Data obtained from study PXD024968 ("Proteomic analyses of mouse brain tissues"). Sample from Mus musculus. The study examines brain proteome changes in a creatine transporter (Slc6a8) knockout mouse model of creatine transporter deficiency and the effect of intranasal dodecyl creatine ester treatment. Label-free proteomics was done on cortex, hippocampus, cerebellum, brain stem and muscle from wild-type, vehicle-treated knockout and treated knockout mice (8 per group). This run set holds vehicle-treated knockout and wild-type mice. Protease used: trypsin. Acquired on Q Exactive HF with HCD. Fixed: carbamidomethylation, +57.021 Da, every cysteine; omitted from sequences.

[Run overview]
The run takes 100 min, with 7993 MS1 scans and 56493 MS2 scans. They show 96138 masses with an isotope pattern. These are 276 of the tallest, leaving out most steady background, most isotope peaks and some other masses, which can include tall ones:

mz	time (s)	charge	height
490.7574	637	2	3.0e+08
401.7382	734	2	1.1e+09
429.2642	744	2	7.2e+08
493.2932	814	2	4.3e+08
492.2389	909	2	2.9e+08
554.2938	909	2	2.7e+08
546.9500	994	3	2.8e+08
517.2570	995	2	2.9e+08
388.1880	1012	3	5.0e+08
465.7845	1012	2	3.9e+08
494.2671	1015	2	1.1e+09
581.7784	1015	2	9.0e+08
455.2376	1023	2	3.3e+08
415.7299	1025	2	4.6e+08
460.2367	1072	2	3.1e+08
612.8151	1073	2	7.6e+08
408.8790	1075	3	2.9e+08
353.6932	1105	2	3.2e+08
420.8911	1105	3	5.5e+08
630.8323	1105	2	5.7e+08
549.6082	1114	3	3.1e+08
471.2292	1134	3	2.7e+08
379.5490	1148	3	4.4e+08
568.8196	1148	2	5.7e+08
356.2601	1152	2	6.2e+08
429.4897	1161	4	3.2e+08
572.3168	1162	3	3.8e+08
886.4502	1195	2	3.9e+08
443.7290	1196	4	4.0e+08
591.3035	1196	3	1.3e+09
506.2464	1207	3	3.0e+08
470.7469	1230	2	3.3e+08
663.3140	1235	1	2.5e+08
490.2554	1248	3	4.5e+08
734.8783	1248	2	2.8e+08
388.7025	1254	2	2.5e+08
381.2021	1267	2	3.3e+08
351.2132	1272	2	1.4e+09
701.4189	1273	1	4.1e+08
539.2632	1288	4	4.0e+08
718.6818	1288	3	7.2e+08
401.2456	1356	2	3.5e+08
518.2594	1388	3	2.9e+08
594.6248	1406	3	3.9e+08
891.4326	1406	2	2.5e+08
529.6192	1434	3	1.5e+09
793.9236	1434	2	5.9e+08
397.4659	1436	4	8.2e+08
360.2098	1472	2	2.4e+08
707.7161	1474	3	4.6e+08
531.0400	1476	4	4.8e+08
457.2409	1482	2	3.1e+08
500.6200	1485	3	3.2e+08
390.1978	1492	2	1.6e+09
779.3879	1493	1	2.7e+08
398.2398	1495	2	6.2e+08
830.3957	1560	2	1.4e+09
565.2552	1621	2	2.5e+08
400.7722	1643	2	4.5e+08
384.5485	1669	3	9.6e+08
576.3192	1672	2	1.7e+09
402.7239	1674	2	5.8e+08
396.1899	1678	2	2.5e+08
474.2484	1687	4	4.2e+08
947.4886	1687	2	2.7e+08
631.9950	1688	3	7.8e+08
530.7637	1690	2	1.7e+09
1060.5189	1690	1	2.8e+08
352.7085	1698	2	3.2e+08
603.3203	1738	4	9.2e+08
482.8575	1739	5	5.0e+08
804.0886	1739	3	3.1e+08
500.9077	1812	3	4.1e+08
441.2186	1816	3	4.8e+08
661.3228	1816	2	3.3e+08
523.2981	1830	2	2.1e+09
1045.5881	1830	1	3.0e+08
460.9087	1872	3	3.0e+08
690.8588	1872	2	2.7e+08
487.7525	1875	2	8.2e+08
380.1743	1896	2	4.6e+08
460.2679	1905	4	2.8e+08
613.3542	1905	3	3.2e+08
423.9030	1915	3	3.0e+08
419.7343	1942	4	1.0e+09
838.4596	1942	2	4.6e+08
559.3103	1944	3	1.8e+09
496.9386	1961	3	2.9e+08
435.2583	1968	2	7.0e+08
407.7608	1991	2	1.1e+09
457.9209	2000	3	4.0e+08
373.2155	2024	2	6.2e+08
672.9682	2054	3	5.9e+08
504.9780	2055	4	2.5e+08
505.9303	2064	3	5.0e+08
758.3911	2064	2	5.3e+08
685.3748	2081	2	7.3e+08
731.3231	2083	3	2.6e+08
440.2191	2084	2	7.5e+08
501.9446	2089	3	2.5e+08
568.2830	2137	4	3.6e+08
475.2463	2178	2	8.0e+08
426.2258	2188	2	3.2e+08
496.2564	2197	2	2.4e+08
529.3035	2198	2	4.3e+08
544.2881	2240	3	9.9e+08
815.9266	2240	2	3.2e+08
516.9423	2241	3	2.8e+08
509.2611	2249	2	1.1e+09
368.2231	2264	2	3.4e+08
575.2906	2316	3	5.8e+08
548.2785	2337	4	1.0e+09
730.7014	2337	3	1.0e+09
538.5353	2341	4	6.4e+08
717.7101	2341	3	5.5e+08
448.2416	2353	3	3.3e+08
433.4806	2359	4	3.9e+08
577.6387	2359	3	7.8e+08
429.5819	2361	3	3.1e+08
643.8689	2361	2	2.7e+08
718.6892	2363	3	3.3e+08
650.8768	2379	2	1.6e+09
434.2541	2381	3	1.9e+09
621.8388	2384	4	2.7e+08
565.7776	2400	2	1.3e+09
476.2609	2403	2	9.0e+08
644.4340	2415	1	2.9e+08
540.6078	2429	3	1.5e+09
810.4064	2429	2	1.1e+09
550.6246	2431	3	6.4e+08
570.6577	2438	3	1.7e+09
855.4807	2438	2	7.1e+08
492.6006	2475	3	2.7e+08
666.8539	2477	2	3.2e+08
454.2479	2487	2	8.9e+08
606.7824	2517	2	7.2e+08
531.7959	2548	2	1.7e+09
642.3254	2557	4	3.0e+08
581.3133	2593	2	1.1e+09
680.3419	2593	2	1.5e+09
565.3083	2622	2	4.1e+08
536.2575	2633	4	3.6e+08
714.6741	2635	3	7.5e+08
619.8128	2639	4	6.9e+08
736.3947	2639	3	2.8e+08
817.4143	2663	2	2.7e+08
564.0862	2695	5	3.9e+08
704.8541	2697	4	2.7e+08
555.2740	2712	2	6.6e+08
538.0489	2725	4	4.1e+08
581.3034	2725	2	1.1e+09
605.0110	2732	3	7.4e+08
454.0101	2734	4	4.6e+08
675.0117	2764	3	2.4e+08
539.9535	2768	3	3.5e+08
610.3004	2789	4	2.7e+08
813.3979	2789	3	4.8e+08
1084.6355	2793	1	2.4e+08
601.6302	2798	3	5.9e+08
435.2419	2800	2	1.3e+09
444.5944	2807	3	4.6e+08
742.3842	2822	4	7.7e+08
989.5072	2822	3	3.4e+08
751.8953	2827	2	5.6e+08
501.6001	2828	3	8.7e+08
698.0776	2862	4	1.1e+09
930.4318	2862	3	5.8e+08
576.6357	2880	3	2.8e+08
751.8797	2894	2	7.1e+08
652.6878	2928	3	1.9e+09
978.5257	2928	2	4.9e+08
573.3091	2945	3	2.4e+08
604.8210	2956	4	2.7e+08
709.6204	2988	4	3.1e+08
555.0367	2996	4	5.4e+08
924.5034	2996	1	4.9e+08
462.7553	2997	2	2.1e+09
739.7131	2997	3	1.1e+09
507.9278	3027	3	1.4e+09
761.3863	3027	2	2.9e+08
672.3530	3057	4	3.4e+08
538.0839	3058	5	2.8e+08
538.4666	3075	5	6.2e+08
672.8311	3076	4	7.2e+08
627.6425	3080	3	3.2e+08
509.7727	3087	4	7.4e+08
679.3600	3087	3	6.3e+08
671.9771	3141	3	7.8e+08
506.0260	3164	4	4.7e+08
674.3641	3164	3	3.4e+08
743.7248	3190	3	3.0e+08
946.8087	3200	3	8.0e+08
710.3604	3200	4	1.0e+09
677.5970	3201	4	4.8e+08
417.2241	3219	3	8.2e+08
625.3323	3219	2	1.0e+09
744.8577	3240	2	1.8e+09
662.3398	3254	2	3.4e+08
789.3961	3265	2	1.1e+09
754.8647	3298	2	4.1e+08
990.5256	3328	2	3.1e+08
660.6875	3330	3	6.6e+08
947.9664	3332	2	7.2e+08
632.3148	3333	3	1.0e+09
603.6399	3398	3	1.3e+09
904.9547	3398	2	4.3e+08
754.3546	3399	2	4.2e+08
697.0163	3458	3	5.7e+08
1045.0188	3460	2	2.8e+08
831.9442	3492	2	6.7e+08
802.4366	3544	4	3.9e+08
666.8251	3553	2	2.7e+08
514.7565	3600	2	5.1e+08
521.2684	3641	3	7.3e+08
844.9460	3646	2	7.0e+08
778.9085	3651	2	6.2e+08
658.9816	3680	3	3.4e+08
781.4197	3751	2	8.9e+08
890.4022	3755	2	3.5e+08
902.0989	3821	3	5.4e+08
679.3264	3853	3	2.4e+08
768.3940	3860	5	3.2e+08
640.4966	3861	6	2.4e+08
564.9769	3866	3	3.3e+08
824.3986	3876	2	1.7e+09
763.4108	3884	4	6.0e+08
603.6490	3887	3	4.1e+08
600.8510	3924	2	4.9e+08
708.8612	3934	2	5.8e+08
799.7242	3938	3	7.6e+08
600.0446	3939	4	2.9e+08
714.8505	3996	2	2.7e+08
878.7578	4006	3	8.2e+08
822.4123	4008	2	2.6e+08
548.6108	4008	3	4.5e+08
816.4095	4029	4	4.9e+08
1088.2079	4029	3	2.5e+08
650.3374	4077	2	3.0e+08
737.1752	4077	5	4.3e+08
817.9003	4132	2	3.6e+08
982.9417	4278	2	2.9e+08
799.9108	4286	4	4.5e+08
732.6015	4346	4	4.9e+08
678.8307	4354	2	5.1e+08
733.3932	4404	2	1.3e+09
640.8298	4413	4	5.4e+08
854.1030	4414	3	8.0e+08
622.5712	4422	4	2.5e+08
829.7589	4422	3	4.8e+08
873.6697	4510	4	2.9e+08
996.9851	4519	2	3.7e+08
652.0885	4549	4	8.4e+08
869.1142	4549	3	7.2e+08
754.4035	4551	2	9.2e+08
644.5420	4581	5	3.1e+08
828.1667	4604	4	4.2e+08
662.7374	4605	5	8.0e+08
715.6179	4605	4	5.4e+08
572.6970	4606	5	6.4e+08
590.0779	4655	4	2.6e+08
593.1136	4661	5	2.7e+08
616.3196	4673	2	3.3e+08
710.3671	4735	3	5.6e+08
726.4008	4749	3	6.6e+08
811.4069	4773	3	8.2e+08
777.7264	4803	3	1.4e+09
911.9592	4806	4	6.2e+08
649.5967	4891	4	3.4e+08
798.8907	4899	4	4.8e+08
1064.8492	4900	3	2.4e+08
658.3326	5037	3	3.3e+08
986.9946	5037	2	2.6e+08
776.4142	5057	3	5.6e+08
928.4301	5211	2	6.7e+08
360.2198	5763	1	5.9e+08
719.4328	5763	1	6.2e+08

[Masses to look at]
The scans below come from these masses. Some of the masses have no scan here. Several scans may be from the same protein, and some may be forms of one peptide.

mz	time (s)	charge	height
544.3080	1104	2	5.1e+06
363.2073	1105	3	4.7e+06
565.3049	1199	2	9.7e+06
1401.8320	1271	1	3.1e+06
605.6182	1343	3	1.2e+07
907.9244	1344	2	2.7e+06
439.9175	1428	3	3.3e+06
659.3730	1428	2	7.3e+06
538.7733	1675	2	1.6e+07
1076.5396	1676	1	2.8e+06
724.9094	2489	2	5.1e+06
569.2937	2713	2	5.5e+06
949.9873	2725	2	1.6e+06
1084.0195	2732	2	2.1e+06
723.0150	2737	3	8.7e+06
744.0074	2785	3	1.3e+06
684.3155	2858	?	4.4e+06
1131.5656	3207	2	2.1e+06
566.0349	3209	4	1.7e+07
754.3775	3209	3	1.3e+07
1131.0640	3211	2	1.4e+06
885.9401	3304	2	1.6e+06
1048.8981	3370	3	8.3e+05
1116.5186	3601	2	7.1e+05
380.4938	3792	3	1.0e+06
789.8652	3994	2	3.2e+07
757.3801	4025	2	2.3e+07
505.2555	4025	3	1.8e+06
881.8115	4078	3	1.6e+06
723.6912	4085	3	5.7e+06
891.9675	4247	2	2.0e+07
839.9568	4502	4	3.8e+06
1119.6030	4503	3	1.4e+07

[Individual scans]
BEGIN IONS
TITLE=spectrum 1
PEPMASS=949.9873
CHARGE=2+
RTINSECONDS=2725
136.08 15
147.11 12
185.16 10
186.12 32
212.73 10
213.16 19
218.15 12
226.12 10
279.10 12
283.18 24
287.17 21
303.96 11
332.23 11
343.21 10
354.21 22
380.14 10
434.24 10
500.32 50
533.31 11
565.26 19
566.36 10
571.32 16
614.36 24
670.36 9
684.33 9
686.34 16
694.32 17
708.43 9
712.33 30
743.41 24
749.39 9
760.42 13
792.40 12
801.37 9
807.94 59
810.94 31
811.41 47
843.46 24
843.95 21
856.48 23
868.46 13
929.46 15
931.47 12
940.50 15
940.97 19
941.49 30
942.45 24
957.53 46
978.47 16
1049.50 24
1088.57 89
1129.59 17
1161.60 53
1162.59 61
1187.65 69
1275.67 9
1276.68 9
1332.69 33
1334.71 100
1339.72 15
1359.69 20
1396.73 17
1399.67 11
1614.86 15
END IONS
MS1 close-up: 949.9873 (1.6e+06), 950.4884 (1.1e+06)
Leading candidate: YDTGKFVMTIENPAGKK (0.99)
Peak labels:
immonium Y 136.08
y1 147.11
internal GK 186.12
internal PAG 226.12
b2 279.10
internal TGK 287.17
y3 332.23
internal PAGK 354.21
b3 380.14
internal TGKF 434.24
y5 500.32
b5 565.26
y6 614.36
a6 684.33
b6-H2O 694.32
b6 712.33
y7 743.41
y14²⁺ 760.42
y15²⁺ 810.94
b7 811.41
y8 856.48
y16²⁺ 868.46
y9-NH3 940.50
parent-H2O²⁺ 940.97
parent-NH3²⁺ 941.49
b8 942.45
y9 957.53
y10 1088.57
y11 1187.65
y12 1334.71
b12 1399.67

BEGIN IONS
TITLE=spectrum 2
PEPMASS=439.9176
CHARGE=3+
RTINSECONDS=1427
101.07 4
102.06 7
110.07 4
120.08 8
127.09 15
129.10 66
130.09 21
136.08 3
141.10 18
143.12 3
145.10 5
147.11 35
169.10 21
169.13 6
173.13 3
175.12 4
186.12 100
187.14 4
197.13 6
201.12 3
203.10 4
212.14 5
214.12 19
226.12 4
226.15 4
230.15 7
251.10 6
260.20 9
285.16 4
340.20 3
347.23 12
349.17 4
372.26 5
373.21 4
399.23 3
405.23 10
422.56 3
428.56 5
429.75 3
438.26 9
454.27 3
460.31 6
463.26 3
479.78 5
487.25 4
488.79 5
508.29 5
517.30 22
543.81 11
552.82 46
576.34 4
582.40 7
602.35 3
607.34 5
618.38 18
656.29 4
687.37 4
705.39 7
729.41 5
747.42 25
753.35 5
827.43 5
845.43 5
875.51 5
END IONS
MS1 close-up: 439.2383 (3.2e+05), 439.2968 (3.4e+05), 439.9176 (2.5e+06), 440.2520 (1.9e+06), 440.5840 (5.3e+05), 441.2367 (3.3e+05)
Leading candidate: NVAGTKEGTLSIK (0.99)
Peak labels:
immonium E 102.06
y1-H2O 129.10
y1-NH3 130.09
y1 147.11
internal LS-CO 173.13
a2 186.12
internal LS 201.12
internal TK-H2O 212.14
b2 214.12
internal TK 230.15
y2 260.20
b3 285.16
y3 347.23
y8-NH3²⁺ 429.75
y8²⁺ 438.26
y4 460.31
y9-H2O²⁺ 479.78
y9²⁺ 488.79
y10-H2O²⁺ 508.29
y10²⁺ 517.30
y11-H2O²⁺ 543.81
y11²⁺ 552.82
y12²⁺ 602.35
y6 618.38
y7-H2O 729.41
y7 747.42
y8 875.51

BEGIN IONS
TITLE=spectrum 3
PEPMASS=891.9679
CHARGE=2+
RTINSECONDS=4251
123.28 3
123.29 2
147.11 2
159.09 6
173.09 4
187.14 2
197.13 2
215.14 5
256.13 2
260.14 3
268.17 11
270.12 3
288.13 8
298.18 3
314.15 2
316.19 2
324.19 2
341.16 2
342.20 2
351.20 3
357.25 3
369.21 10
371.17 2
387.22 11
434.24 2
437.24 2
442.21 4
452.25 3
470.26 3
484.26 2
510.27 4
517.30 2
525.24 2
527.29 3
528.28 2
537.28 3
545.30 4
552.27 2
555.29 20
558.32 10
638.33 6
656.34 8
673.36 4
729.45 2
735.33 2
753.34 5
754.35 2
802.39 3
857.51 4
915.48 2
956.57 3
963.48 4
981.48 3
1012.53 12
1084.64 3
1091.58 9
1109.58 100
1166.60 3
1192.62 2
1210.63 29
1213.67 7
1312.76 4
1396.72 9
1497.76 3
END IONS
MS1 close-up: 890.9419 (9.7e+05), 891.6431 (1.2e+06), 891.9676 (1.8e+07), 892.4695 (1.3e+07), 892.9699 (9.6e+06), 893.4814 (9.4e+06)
Leading candidate: ATLTWTPPLEDGGSPIK (0.99)
Peak labels:
y1 147.11
immonium W 159.09
b2 173.09
internal TL-CO 187.14
internal TL-H2O 197.13
internal TL 215.14
internal TW-CO 260.14
b3-H2O 268.17
internal TW-H2O 270.12
internal TW 288.13
internal SPI 298.18
internal TLT 316.19
y3 357.25
b4-H2O 369.21
b4 387.22
internal PPLE 437.24
internal PPLED 552.27
y11²⁺ 555.29
y6 558.32
b6-H2O 656.34
y7 673.36
y8 802.39
y9 915.48
y10 1012.53
y11-H2O 1091.58
y11 1109.58
y12-H2O 1192.62
y12 1210.63
y13 1396.72
y14 1497.76

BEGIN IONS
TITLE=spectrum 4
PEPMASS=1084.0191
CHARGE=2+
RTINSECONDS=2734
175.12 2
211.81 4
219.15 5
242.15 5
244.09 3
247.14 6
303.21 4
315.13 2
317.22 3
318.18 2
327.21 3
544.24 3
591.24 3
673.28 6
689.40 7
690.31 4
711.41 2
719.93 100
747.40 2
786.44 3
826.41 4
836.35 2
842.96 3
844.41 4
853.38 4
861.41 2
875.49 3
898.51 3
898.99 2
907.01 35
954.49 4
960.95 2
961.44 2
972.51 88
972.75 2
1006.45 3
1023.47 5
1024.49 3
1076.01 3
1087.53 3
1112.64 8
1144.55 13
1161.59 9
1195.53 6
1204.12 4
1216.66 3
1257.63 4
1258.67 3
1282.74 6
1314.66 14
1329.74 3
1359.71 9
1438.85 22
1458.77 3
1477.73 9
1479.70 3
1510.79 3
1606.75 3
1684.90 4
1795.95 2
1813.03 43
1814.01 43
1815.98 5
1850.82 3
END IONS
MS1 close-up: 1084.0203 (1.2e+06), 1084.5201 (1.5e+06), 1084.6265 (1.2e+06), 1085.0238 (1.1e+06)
Leading candidate: VFAENEYGIGDPGETRDAVK (0.99)
Peak labels:
a2 219.15
b2 247.14
internal AEN 315.13
y3 317.22
b3 318.18
b5-NH3 544.24
b6-NH3 673.28
y6 689.40
b6 690.31
b7-NH3 836.35
b7 853.38
y9-H2O 954.49
y18²⁺ 960.95
b18²⁺ 961.44
y9 972.51
b9-NH3 1006.45
b9 1023.47
y10 1087.53
y11 1144.55
b11 1195.53
y12 1257.63
y13 1314.66
y14 1477.73
y15 1606.75
b17 1850.82

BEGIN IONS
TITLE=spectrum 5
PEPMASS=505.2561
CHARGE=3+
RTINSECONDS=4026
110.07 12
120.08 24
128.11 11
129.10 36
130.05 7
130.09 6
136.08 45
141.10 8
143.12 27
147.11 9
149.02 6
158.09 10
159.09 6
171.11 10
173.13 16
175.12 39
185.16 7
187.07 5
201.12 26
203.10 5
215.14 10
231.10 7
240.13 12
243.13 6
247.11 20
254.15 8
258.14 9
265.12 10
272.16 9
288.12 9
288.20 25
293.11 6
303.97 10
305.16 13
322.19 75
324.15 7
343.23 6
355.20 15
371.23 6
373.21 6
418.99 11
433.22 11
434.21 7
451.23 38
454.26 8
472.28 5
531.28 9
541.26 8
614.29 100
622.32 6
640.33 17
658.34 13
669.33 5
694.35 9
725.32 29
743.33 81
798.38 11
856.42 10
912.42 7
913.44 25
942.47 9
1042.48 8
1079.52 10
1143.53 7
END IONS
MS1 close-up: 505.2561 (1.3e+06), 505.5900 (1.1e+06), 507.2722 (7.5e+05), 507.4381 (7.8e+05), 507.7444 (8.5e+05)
Leading candidate: VTGLTEGLEYEFR (0.99)
Peak labels:
immonium F 120.08
immonium Y 136.08
internal GL-CO 143.12
y1-NH3 158.09
internal GL 171.11
a2 173.13
y1 175.12
internal EG 187.07
b2 201.12
internal TE-CO 203.10
internal LT 215.14
internal TE 231.10
b3-H2O 240.13
internal LE 243.13
internal TGL-H2O 254.15
b3 258.14
internal EY-CO 265.12
internal TGL 272.16
internal TEG 288.12
internal EY 293.11
y2-NH3 305.16
y2 322.19
a4 343.23
b4 371.23
internal TGLT 373.21
y3-H2O 433.22
y3 451.23
b5-H2O 454.26
b5 472.28
y4 614.29
b7-H2O 640.33
b7 658.34
y5-H2O 725.32
y5 743.33
y6 856.42
y7 913.44
y8 1042.48
y9 1143.53

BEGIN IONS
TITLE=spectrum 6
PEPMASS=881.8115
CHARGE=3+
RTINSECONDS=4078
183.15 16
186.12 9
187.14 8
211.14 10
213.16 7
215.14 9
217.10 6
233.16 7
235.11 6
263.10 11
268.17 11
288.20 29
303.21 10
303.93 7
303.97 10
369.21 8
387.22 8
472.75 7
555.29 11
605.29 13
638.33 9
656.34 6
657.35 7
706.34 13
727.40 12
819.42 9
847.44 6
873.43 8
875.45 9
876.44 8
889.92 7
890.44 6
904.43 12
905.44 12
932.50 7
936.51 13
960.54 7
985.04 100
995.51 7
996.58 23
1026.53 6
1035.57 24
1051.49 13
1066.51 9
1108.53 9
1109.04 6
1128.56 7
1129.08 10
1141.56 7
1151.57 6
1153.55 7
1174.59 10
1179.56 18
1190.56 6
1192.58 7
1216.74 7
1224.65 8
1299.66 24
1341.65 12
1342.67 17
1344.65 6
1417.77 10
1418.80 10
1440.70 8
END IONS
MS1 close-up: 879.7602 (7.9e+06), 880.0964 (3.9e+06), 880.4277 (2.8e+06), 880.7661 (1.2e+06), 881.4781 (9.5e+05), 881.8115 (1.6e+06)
Leading candidate: ATLTWTPPLEDGGSPIKAYVLEKR isolated at M+1 (0.90)
Peak labels:
b3-H2O 268.17
y2 303.21
b4-H2O 369.21
b4 387.22
b5-H2O 555.29
b6-H2O 656.34
y17²⁺ 936.51
y18²⁺ 985.04
y19²⁺ 1035.57
y10 1216.74

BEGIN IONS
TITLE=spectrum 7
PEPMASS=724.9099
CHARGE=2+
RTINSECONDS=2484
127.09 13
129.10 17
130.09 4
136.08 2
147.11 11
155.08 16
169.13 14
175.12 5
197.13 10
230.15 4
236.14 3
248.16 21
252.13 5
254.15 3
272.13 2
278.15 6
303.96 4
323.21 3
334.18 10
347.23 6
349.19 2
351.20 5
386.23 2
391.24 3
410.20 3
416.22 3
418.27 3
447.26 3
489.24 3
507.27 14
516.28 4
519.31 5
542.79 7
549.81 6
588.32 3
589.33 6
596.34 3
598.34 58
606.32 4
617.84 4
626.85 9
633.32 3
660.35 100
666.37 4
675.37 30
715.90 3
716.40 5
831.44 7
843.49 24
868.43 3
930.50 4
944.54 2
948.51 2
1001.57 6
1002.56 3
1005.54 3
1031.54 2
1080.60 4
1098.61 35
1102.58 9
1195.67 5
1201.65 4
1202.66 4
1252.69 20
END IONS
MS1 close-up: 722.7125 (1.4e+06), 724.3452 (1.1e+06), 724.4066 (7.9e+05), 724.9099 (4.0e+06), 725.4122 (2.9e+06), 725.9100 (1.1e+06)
Leading candidate: VPGPPGTPQVTAVTK (0.99)
Peak labels:
internal PG-CO 127.09
y1-H2O 129.10
y1-NH3 130.09
y1 147.11
internal PG 155.08
a2 169.13
b2 197.13
y2-H2O 230.15
b3-H2O 236.14
y2 248.16
internal PGP 252.13
b3 254.15
a4 323.21
y3 347.23
internal PGPP 349.19
b4 351.20
y4 418.27
y5 519.31
y11²⁺ 549.81
b7-H2O 588.32
y12-H2O²⁺ 589.33
internal PQVTAV 596.34
y12²⁺ 598.34
b7 606.32
y13-H2O²⁺ 617.84
y13²⁺ 626.85
y14-H2O²⁺ 666.37
y14²⁺ 675.37
parent-H2O²⁺ 715.90
parent-NH3²⁺ 716.40
b9 831.44
y8 843.49
b10 930.50
y9 944.54
y10 1001.57
b11 1031.54
y11-H2O 1080.60
y11 1098.61
b12 1102.58
y12 1195.67
b13 1201.65
b13+i 1202.66
y13 1252.69

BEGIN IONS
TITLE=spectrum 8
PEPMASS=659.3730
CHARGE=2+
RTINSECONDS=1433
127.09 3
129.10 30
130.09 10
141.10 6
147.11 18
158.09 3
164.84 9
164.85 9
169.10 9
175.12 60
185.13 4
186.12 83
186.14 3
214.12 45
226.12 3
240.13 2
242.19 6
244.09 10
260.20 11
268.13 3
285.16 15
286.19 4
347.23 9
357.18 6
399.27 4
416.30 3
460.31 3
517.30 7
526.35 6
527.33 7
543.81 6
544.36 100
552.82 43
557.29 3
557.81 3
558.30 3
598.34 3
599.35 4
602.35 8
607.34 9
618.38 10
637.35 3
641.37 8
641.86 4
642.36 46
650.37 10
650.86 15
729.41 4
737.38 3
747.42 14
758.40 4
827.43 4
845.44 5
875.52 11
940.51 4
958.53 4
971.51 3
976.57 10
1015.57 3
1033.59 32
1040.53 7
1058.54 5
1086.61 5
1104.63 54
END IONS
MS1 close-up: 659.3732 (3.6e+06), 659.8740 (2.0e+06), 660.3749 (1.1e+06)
Same neutral mass as scan 2, at another charge and at about the same time. Shared peaks include that scan's y3, y4, y6, y7, y8, y10²⁺, y11²⁺ and y12²⁺.
Leading candidate: NVAGTKEGTLSIK (0.99)
Peak labels:
y1-H2O 129.10
y1-NH3 130.09
y1 147.11
a2 186.12
b2 214.12
y2-H2O 242.19
y2 260.20
b3-NH3 268.13
b3 285.16
y3 347.23
y4 460.31
y10²⁺ 517.30
y11-H2O²⁺ 543.81
y11²⁺ 552.82
y12²⁺ 602.35
y6 618.38
parent-H2O²⁺ 650.37
parent-NH3²⁺ 650.86
y7-H2O 729.41
y7 747.42
y8 875.52
b10 971.51
y9 976.57
y10 1033.59
b11-H2O 1040.53
b11 1058.54
y11-H2O 1086.61
y11 1104.63

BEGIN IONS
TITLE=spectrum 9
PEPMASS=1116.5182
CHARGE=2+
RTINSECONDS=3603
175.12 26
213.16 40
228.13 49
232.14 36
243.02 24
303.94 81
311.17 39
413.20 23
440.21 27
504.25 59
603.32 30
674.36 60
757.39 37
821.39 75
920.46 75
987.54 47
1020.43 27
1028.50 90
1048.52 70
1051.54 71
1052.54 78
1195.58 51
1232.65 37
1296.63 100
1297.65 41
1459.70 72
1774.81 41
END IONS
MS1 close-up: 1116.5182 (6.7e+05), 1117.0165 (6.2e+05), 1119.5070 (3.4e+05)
Leading candidate: NLTEGEEYTFQVM[Oxidation]AVNSAGR (0.99)
Peak labels:
y1 175.12
b2 228.13
y2 232.14
b3-H2O 311.17
b4-H2O 440.21
y5 504.25
y6 603.32
y7 674.36
y8 821.39
y9 920.46
b9-NH3 1020.43
y10 1048.52
y11 1195.58
y12 1296.63
y13 1459.70
y16 1774.81

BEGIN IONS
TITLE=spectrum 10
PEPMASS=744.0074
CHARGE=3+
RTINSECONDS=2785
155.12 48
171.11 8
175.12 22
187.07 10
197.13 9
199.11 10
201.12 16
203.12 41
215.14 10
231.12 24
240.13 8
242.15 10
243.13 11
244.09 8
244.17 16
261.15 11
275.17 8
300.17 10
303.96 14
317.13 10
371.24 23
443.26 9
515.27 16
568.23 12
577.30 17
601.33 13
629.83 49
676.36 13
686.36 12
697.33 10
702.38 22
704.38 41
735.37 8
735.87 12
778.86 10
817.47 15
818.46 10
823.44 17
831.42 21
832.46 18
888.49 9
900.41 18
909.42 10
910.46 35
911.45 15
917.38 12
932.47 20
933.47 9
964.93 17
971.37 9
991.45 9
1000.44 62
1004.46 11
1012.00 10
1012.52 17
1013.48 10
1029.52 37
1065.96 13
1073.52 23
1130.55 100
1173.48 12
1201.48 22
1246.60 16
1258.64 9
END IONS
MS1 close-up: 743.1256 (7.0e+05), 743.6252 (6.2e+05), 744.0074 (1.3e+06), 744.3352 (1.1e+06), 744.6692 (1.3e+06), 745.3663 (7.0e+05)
Leading candidate: VMAENEYGVGEPTETTEPVR + a sodium ion in place of a proton (+21.982 Da) (site open) (0.90)
Peak labels:
y1 175.12
a2 203.12
b2 231.12
y3 371.24
y9²⁺ 515.27
y5 601.33
y13²⁺ 697.33
y6 702.38
y14²⁺ 778.86
y7 831.42
y16²⁺ 900.41
y8 932.47
y17²⁺ 964.93
y18²⁺ 1000.44
y9 1029.52
y19²⁺ 1065.96
a11 1173.48
b11 1201.48

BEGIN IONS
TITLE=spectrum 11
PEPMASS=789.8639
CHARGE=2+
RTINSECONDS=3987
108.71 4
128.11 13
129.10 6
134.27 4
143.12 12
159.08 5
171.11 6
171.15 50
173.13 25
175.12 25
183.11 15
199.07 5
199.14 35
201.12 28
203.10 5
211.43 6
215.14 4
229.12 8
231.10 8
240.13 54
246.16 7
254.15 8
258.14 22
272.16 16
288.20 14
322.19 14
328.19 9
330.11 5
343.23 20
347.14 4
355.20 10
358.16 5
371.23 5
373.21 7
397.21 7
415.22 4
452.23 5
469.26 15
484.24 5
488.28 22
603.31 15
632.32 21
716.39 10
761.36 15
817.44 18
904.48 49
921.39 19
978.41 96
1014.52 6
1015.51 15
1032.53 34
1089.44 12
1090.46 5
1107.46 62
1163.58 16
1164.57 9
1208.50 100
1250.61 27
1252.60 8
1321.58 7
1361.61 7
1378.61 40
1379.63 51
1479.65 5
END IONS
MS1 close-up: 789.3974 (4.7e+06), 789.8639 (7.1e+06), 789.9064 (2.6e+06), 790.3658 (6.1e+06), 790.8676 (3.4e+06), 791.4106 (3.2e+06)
Leading candidate: VTGLTEGCEYFFR (0.99)
Peak labels:
internal GL-CO 143.12
internal TG 159.08
internal GL 171.11
a2 173.13
y1 175.12
b2-H2O 183.11
b2 201.12
internal TE-CO 203.10
internal LT 215.14
internal TE 231.10
b3-H2O 240.13
internal TGL-H2O 254.15
b3 258.14
internal TGL 272.16
y2 322.19
a4 343.23
b4 371.23
internal TGLT 373.21
y3-NH3 452.23
y3 469.26
y4 632.32
y5 761.36
y6 921.39
y7 978.41
y8-H2O 1089.44
y8 1107.46
y9 1208.50
y10 1321.58
y11 1378.61
y12 1479.65
Looks chimeric with: VVESMQSTLDAEIR, 2+, precursor 789.39. Ions: b2 199.14, y2 288.20, b3 328.19, b4 415.22, y4 488.28, y5 603.31, y6 716.39, y7 817.44, y8 904.48, y9 1032.53, y10 1163.58, y11 1250.61

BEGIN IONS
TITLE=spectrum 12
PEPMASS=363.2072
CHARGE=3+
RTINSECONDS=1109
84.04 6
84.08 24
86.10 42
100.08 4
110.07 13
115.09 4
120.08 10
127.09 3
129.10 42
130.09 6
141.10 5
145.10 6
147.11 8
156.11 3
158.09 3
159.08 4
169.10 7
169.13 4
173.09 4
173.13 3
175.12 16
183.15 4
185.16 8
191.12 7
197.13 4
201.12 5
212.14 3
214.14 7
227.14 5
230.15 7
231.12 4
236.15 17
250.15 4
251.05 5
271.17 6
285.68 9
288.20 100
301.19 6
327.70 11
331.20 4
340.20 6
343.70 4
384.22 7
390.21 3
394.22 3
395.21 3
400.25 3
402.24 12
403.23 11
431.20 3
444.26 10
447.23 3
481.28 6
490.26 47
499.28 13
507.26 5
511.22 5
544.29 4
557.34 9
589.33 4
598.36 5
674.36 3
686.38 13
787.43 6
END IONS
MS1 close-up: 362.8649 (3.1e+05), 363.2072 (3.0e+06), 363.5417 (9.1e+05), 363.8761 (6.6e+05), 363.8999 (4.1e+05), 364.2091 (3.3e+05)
Leading candidate: ATKTPVSDLR (0.99)
Peak labels:
immonium K-NH3 84.08
immonium L/I 86.10
a2 145.10
y1-NH3 158.09
internal PV-CO 169.13
b2 173.09
y1 175.12
internal PV 197.13
internal TK-H2O 212.14
internal TK 230.15
b5²⁺ 250.15
y2-NH3 271.17
y2 288.20
b3 301.19
internal TKT 331.20
y6²⁺ 343.70
b4-H2O 384.22
y7²⁺ 394.22
b4 402.24
y3 403.23
b5-H2O 481.28
y4 490.26
b5 499.28
y5 589.33
y6 686.38
y7 787.43

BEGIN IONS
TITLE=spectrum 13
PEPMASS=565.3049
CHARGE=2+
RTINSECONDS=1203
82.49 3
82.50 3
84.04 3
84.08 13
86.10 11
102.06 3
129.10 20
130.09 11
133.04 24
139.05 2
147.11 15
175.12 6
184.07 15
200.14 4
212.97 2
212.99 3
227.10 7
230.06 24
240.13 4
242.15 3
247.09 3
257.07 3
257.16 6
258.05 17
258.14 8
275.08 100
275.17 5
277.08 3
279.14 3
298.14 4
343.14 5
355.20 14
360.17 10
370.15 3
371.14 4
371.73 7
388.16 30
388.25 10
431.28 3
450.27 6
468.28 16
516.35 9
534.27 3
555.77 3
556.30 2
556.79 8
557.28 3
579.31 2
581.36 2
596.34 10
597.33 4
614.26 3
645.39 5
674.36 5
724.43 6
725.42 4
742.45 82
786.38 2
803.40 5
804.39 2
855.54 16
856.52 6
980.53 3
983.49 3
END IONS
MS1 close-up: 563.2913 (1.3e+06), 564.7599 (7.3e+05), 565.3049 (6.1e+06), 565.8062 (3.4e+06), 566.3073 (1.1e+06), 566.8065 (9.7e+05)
Leading candidate: CNLPEKLQK (0.99)
Peak labels:
immonium E-H2O 84.04
immonium K-NH3 84.08
immonium L/I 86.10
immonium E 102.06
y1-H2O 129.10
y1-NH3 130.09
a1 133.04
y1 147.11
internal PE 227.10
internal LQ 242.15
a2 247.09
b2-H2O 257.07
y2-H2O 257.16
b2-NH3 258.05
y2-NH3 258.14
b2 275.08
y2 275.17
internal PEK 355.20
a3 360.17
b3-H2O 370.15
b3-NH3 371.14
y6²⁺ 371.73
b3 388.16
y3 388.25
internal LPEK 468.28
y4 516.35
parent-H2O²⁺ 556.30
parent-NH3²⁺ 556.79
internal PEKLQ 596.34
b5 614.26
y5 645.39
y6-H2O 724.43
y6-NH3 725.42
y6 742.45
b8 983.49

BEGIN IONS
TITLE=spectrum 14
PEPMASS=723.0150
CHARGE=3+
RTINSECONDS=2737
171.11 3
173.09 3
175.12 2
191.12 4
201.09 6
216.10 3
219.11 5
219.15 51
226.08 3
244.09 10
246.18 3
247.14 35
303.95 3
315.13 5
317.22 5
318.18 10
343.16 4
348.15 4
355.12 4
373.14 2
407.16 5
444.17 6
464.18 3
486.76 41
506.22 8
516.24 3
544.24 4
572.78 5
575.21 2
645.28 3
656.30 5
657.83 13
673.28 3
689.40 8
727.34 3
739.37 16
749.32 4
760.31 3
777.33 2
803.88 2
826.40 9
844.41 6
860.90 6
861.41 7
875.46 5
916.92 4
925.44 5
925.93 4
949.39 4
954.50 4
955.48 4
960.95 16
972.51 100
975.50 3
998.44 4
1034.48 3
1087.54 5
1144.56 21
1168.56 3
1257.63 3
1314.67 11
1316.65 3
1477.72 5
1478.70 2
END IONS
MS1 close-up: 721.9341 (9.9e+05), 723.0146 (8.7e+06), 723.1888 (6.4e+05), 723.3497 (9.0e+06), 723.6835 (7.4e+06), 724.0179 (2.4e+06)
Same neutral mass as scan 4, at another charge and at about the same time. The peaks in common include that scan's y6, y9, y10, y11, y12, y13, y14 and y18²⁺.
Leading candidate: VFAENEYGIGDPGETRDAVK (0.99)
Peak labels:
internal GI 171.11
internal AE-CO 173.09
internal FA-CO 191.12
internal AE 201.09
internal EN-CO 216.10
internal FA 219.11
a2 219.15
internal EN-H2O 226.08
internal EN 244.09
y2 246.18
b2 247.14
internal AEN 315.13
y3 317.22
b3 318.18
internal GIGD 343.16
internal FAE 348.15
internal ENE-H2O 355.12
internal ENE 373.14
internal NEY 407.16
internal AENE 444.17
internal NEYG 464.18
y9²⁺ 486.76
b5-NH3 544.24
y11²⁺ 572.78
internal PGETRD 656.30
y13²⁺ 657.83
b6-NH3 673.28
y6 689.40
y14²⁺ 739.37
y15²⁺ 803.88
y16²⁺ 860.90
y16²⁺+i 861.41
y8 875.46
y17²⁺ 925.44
y9-H2O 954.50
y9-NH3 955.48
y18²⁺ 960.95
y9 972.51
y19²⁺ 1034.48
y10 1087.54
y11 1144.56
y12 1257.63
y13 1314.67
y14 1477.72

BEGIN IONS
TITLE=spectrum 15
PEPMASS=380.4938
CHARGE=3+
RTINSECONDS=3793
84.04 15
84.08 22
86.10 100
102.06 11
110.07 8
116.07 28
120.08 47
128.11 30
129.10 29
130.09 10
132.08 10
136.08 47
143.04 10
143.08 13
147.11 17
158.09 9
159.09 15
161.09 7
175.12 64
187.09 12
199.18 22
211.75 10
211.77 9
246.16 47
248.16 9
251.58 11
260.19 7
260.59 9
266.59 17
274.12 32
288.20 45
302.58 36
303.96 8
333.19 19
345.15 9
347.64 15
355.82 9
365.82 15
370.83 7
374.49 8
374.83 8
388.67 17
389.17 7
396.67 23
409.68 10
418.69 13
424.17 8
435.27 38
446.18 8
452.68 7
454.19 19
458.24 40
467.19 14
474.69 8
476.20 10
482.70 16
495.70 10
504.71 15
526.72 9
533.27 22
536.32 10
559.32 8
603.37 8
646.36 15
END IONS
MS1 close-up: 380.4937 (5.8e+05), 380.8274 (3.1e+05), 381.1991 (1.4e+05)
Leading candidate: STDFDTFLR, carrying a calcium ion in place of two protons (+37.947 Da) at an undetermined site (0.90)
Peak labels:
immonium L/I 86.10
immonium F 120.08
y1-NH3 158.09
a2 161.09
y1 175.12
y2 288.20
y5²⁺ 345.15
parent-H2O³⁺ 374.49
parent-H2O³⁺+i 374.83
y6-H2O²⁺ 409.68
y6²⁺ 418.69
y3 435.27
y7-H2O²⁺ 467.19
y7²⁺ 476.20
y8²⁺ 526.72
y4 536.32

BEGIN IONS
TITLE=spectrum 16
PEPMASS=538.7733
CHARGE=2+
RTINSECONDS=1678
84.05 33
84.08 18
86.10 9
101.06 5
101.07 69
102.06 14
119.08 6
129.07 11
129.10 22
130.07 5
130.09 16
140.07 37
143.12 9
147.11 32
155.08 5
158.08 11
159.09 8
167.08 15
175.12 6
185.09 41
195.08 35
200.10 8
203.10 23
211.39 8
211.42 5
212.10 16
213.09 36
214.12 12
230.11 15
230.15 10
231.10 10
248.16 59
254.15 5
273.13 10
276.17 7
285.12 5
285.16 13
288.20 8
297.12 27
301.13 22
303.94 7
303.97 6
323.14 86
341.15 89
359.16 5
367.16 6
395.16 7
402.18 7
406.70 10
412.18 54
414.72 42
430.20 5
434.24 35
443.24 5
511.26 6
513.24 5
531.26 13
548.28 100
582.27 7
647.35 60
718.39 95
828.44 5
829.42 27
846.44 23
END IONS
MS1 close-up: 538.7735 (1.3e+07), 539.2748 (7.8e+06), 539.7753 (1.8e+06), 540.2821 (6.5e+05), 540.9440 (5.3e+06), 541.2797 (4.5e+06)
Leading candidate: ETQAVNWTK (0.99)
Peak labels:
immonium E-H2O 84.05
immonium K-NH3 84.08
immonium Q 101.07
a1 102.06
y1-H2O 129.10
y1-NH3 130.09
y1 147.11
immonium W 159.09
internal QA 200.10
a2 203.10
internal TQ-H2O 212.10
b2-H2O 213.09
internal VN 214.12
internal TQ 230.11
y2-H2O 230.15
b2 231.10
y2 248.16
internal NW-CO 273.13
internal AVN 285.16
internal NW 301.13
b3-H2O 341.15
b3 359.16
internal NWT 402.18
b4-H2O 412.18
y7-H2O²⁺ 414.72
b4 430.20
y3 434.24
b5-H2O 511.26
y4-NH3 531.26
y4 548.28
y5 647.35
y6 718.39
y7-H2O 828.44
y7-NH3 829.42
y7 846.44

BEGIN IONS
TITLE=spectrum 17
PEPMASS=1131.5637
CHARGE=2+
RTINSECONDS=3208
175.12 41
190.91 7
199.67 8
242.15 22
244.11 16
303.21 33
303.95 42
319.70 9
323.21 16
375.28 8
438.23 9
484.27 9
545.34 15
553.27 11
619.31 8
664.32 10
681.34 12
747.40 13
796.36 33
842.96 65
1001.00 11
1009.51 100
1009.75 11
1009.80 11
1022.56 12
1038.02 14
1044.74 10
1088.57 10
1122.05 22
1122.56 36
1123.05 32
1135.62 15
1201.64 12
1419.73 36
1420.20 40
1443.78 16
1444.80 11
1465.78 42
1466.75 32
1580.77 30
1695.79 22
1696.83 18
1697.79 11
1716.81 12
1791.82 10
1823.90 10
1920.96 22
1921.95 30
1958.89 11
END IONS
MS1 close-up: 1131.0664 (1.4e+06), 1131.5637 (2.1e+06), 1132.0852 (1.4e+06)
Leading candidate: WGPPKDDGGSEITNYVLEKR isolated at M+1 (0.99)
Peak labels:
y1 175.12
b2 244.11
y2 303.21
y4 545.34
b6-NH3 664.32
b6 681.34
b7 796.36
y18-NH3²⁺ 1001.00
y18²⁺ 1009.51
y8 1022.56
y19²⁺ 1038.02
parent-H2O²⁺ 1122.05
parent-NH3²⁺ 1122.56
y13 1465.78
y14 1580.77
y15 1695.79
b16 1716.81
y16 1823.90
y17 1920.96
y17+i 1921.95
b18 1958.89

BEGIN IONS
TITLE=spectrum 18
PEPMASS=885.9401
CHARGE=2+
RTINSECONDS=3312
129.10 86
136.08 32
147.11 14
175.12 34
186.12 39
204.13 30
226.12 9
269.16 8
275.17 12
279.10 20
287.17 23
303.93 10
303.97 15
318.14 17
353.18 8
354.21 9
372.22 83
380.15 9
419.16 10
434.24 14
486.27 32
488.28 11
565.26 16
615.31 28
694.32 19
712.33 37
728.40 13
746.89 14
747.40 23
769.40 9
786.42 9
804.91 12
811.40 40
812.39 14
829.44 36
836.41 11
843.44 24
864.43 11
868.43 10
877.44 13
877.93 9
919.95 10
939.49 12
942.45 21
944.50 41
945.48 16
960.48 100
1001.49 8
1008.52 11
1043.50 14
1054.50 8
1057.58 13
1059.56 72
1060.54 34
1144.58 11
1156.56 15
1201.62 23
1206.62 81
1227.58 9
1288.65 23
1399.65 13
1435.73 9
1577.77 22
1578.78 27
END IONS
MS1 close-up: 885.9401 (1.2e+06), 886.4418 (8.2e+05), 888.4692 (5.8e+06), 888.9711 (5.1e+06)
Relative to scan 1, the neutral mass is about 128.09 Da lighter. Shared peaks include that scan's b2, b3, b5, b6, b7, b8, b12 and y1. Moved by the same mass: scan 1's y3 to 204.13 (y2 here), y5 to 372.22 (y4 here), y6 to 486.27 (y5 here), y7 to 615.31 (y6 here), y8 to 728.40 (y7 here).
Leading candidate: YDTGKFVMTIENPAGK (0.99)
Peak labels:
y1-H2O 129.10
immonium Y 136.08
y1 147.11
y2-H2O 186.12
y2 204.13
internal PAG 226.12
internal TGK-H2O 269.16
y3 275.17
b2 279.10
internal TGK 287.17
y4-H2O 354.21
y4 372.22
b3 380.15
b4-H2O 419.16
internal TGKF 434.24
y5 486.27
b5 565.26
y6 615.31
b6-H2O 694.32
b6 712.33
y7 728.40
y14²⁺ 746.89
y14²⁺+i 747.40
b7 811.40
y8 829.44
parent-NH3²⁺ 877.44
b8 942.45
y9 960.48
y10 1059.56
b10 1156.56
y11 1206.62
b12 1399.65

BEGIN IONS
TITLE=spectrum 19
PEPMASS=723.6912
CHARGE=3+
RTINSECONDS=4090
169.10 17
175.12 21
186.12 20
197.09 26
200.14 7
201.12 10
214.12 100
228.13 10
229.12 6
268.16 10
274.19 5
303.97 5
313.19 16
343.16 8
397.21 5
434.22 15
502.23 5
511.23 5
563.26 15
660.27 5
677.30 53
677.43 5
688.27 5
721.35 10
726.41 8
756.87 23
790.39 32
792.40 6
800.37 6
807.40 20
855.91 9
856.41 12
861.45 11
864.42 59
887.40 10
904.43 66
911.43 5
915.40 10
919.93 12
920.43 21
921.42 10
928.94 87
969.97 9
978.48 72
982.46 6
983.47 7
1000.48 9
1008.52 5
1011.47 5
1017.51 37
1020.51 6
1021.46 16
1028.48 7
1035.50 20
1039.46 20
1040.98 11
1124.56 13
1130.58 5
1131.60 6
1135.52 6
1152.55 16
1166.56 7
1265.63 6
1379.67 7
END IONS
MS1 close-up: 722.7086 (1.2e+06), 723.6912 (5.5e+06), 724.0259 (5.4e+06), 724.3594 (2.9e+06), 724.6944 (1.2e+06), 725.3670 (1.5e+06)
Leading candidate: unassigned

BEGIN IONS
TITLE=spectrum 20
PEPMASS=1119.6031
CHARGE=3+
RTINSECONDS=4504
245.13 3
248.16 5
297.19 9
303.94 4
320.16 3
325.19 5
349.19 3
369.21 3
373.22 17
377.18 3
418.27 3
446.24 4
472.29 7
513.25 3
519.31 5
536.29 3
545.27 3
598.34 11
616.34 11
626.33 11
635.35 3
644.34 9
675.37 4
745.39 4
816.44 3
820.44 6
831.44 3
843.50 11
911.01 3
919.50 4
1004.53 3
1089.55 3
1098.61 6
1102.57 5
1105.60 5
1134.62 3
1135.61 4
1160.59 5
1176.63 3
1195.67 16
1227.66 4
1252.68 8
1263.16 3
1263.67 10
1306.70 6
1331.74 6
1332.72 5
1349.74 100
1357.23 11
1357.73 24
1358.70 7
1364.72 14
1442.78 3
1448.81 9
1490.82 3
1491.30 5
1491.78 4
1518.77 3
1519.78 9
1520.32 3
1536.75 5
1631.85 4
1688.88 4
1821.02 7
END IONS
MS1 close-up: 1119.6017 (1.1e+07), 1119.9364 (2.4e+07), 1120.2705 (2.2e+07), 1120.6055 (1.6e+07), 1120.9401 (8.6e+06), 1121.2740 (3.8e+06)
Relative to scan 7, the neutral mass is about 1907.98 Da heavier. The peaks in common include that scan's y4, y5, y8, y11, y12, y12²⁺, y13 and y14²⁺.
Leading candidate: YGVGPGITSASVVANYPFKVPGPPGTPQVTAVTK (0.90)
Peak labels:
internal PF 245.13
y2 248.16
b3 320.16
internal PQV 325.19
a4 349.19
internal PGIT 369.21
internal PFK 373.22
b4 377.18
y4 418.27
internal PFKV 472.29
b6-H2O 513.25
y5 519.31
internal YPFK 536.29
y12²⁺ 598.34
a7 616.34
b7-H2O 626.33
b7 644.34
y14²⁺ 675.37
b8 745.39
y8 843.50
y18²⁺ 911.01
b20²⁺ 1004.53
b12 1089.55
y11 1098.61
y22²⁺ 1134.62
y12 1195.67
y24²⁺ 1227.66
y13 1252.68
y26²⁺ 1306.70
y14-H2O 1331.74
y14-NH3 1332.72
y14 1349.74
y27²⁺ 1357.23
y27²⁺+i 1357.73
y15 1448.81
y30²⁺ 1490.82
b16-H2O 1518.77
b16 1536.75
y18 1821.02

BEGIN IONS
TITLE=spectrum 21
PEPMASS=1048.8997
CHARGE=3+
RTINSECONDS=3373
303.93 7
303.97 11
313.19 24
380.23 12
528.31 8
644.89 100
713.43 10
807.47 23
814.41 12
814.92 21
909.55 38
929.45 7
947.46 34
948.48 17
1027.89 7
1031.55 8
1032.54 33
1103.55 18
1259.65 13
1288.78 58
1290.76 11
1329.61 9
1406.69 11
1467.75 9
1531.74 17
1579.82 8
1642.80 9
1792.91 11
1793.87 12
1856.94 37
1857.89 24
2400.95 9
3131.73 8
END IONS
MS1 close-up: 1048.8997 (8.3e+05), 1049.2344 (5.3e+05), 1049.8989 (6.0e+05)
Leading candidate: SKPSKPSEPM[Oxidation]FALDPIDPPGKPVPLNITR (0.60)
Peak labels:
b3 313.19
internal PPGK 380.23
b5 528.31
y12²⁺ 644.89
y6 713.43
y15²⁺ 807.47
y8 909.55
y12 1288.78
b14-CH4SO 1467.75
b14 1531.74
b17-CH4SO 1792.91

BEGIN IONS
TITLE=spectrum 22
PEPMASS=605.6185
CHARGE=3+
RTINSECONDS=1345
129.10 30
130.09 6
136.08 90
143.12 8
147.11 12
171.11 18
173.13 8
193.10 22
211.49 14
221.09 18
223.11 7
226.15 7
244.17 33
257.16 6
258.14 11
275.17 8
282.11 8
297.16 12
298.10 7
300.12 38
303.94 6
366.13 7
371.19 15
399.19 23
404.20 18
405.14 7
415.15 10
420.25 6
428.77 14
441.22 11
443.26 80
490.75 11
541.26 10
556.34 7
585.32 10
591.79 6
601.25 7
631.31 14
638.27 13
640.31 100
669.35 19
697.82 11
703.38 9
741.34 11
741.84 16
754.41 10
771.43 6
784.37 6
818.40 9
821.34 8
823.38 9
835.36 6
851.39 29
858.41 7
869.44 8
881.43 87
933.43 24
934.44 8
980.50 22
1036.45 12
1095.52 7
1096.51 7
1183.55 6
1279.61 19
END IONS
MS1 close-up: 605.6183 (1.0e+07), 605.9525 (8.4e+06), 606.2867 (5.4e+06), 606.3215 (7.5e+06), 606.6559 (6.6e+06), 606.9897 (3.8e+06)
Leading candidate: IGYSDPSDVPDKHCPK (0.99)
Peak labels:
y1-H2O 129.10
y1-NH3 130.09
immonium Y 136.08
a2 143.12
y1 147.11
b2 171.11
internal GY-CO 193.10
internal GY 221.09
y2-H2O 226.15
y2 244.17
internal SDP-H2O 282.11
internal HC 298.10
internal SDP 300.12
internal YSD 366.13
internal PSDV 399.19
y3 404.20
internal DPSD 415.15
y7²⁺ 441.22
y8²⁺ 490.75
y4 541.26
y10²⁺ 591.79
y11-H2O²⁺ 631.31
internal PDKHC 638.27
y11²⁺ 640.31
y5 669.35
y12²⁺ 697.82
y13²⁺ 741.34
y13²⁺+i 741.84
y6 784.37
b8 835.36
y15²⁺ 851.39
y7 881.43
y8 980.50
y9 1095.52
y9+i 1096.51
y11 1279.61

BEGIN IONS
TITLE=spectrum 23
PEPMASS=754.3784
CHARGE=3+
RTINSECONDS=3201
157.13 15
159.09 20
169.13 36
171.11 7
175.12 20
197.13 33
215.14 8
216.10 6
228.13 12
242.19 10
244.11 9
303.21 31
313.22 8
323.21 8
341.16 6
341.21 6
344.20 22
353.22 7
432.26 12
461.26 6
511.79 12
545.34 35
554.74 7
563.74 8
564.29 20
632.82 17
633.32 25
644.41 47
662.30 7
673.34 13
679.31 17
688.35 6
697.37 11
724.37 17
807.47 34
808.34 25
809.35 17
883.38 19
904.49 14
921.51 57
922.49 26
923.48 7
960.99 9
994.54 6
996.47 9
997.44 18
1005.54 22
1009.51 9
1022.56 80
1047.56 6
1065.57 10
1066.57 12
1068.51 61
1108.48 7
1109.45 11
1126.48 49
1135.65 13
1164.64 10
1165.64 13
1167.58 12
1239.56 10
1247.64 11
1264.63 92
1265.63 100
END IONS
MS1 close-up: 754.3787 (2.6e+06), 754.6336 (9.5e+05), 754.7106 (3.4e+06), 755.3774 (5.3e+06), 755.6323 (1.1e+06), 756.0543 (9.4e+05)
Leading candidate: WGPPKDDGGSEITNYVLEKR (0.99)
Peak labels:
immonium W 159.09
y1 175.12
internal IT-H2O 197.13
internal IT 215.14
internal TN 216.10
b2 244.11
y2 303.21
internal PPK 323.21
b3 341.16
y3 432.26
y7²⁺ 461.26
y8²⁺ 511.79
y4 545.34
b11-H2O²⁺ 554.74
b11²⁺ 563.74
y5 644.41
b13-NH3²⁺ 662.30
y18³⁺ 673.34
y6 807.47
y7-NH3 904.49
y7 921.51
y17²⁺ 960.99
b10 997.44
y8-NH3 1005.54
y18²⁺ 1009.51
y8 1022.56
b11-H2O 1108.48
b11-NH3 1109.45
b11 1126.48
y9 1135.65
b12 1239.56

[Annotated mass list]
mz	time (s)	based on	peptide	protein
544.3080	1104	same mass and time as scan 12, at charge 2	ATKTPVSDLR	Ttn
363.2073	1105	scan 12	ATKTPVSDLR	Ttn
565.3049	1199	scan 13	CNLPEKLQK	Ttn
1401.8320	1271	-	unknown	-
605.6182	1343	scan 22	IGYSDPSDVPDKHCPK	Ttn
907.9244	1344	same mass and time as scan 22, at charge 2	IGYSDPSDVPDKHCPK	Ttn
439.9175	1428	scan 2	NVAGTKEGTLSIK	Ttn
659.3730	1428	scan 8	NVAGTKEGTLSIK	Ttn
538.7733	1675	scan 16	ETQAVNWTK	Ttn
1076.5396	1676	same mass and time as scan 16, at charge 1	ETQAVNWTK	Ttn
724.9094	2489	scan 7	VPGPPGTPQVTAVTK	Ttn
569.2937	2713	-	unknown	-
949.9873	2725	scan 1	YDTGKFVMTIENPAGKK	Ttn
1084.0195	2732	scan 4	VFAENEYGIGDPGETRDAVK	Ttn
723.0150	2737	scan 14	VFAENEYGIGDPGETRDAVK	Ttn
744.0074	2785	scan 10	VMAENEYGVGEPTETTEPVR and a sodium ion in place of a proton (+21.982 Da), position not fixed by the fragments	Ttn
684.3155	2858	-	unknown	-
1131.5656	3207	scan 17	WGPPKDDGGSEITNYVLEKR isolated at M+1	Ttn
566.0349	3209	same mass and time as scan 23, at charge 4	WGPPKDDGGSEITNYVLEKR	Ttn
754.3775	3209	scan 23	WGPPKDDGGSEITNYVLEKR	Ttn
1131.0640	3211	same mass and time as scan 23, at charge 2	WGPPKDDGGSEITNYVLEKR	Ttn
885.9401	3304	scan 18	YDTGKFVMTIENPAGK	Ttn
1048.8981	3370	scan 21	SKPSKPSEPM[Oxidation]FALDPIDPPGKPVPLNITR (uncertain)	Ttn, if the peptide is right
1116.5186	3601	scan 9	NLTEGEEYTFQVM[Oxidation]AVNSAGR	Ttn
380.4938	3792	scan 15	STDFDTFLR with a calcium ion in place of two protons (+37.947 Da) (unlocalised)	Ttn
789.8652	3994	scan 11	VTGLTEGCEYFFR	Ttn
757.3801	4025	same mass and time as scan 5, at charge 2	VTGLTEGLEYEFR	Ttn
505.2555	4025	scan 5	VTGLTEGLEYEFR	Ttn
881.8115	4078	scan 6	ATLTWTPPLEDGGSPIKAYVLEKR isolated at M+1	Ttn
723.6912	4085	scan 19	unknown	-
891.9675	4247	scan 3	ATLTWTPPLEDGGSPIK	Ttn
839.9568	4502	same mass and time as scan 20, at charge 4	YGVGPGITSASVVANYPFKVPGPPGTPQVTAVTK	Ttn
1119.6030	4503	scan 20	YGVGPGITSASVVANYPFKVPGPPGTPQVTAVTK	Ttn

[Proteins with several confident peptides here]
- Scans 1, 2, 3, 4, 5, 6, 7, 8, 9, 10, 11, 12, 13, 14, 15, 16, 17, 18, 20, 22 and 23: 18 peptides of Titin (Ttn, A2ASS6). These scans cover residues 21317-21325, 21427-21435, 21459-21474, 21533-21541, 21649-21668, 21848-21860, 21886-21905, 22026-22038, 22278-22301, 22410-22419, 22629-22645, 22717-22749, 22815-22834 and 23028-23061 of its 35213 residues. Scan 21 may belong here too.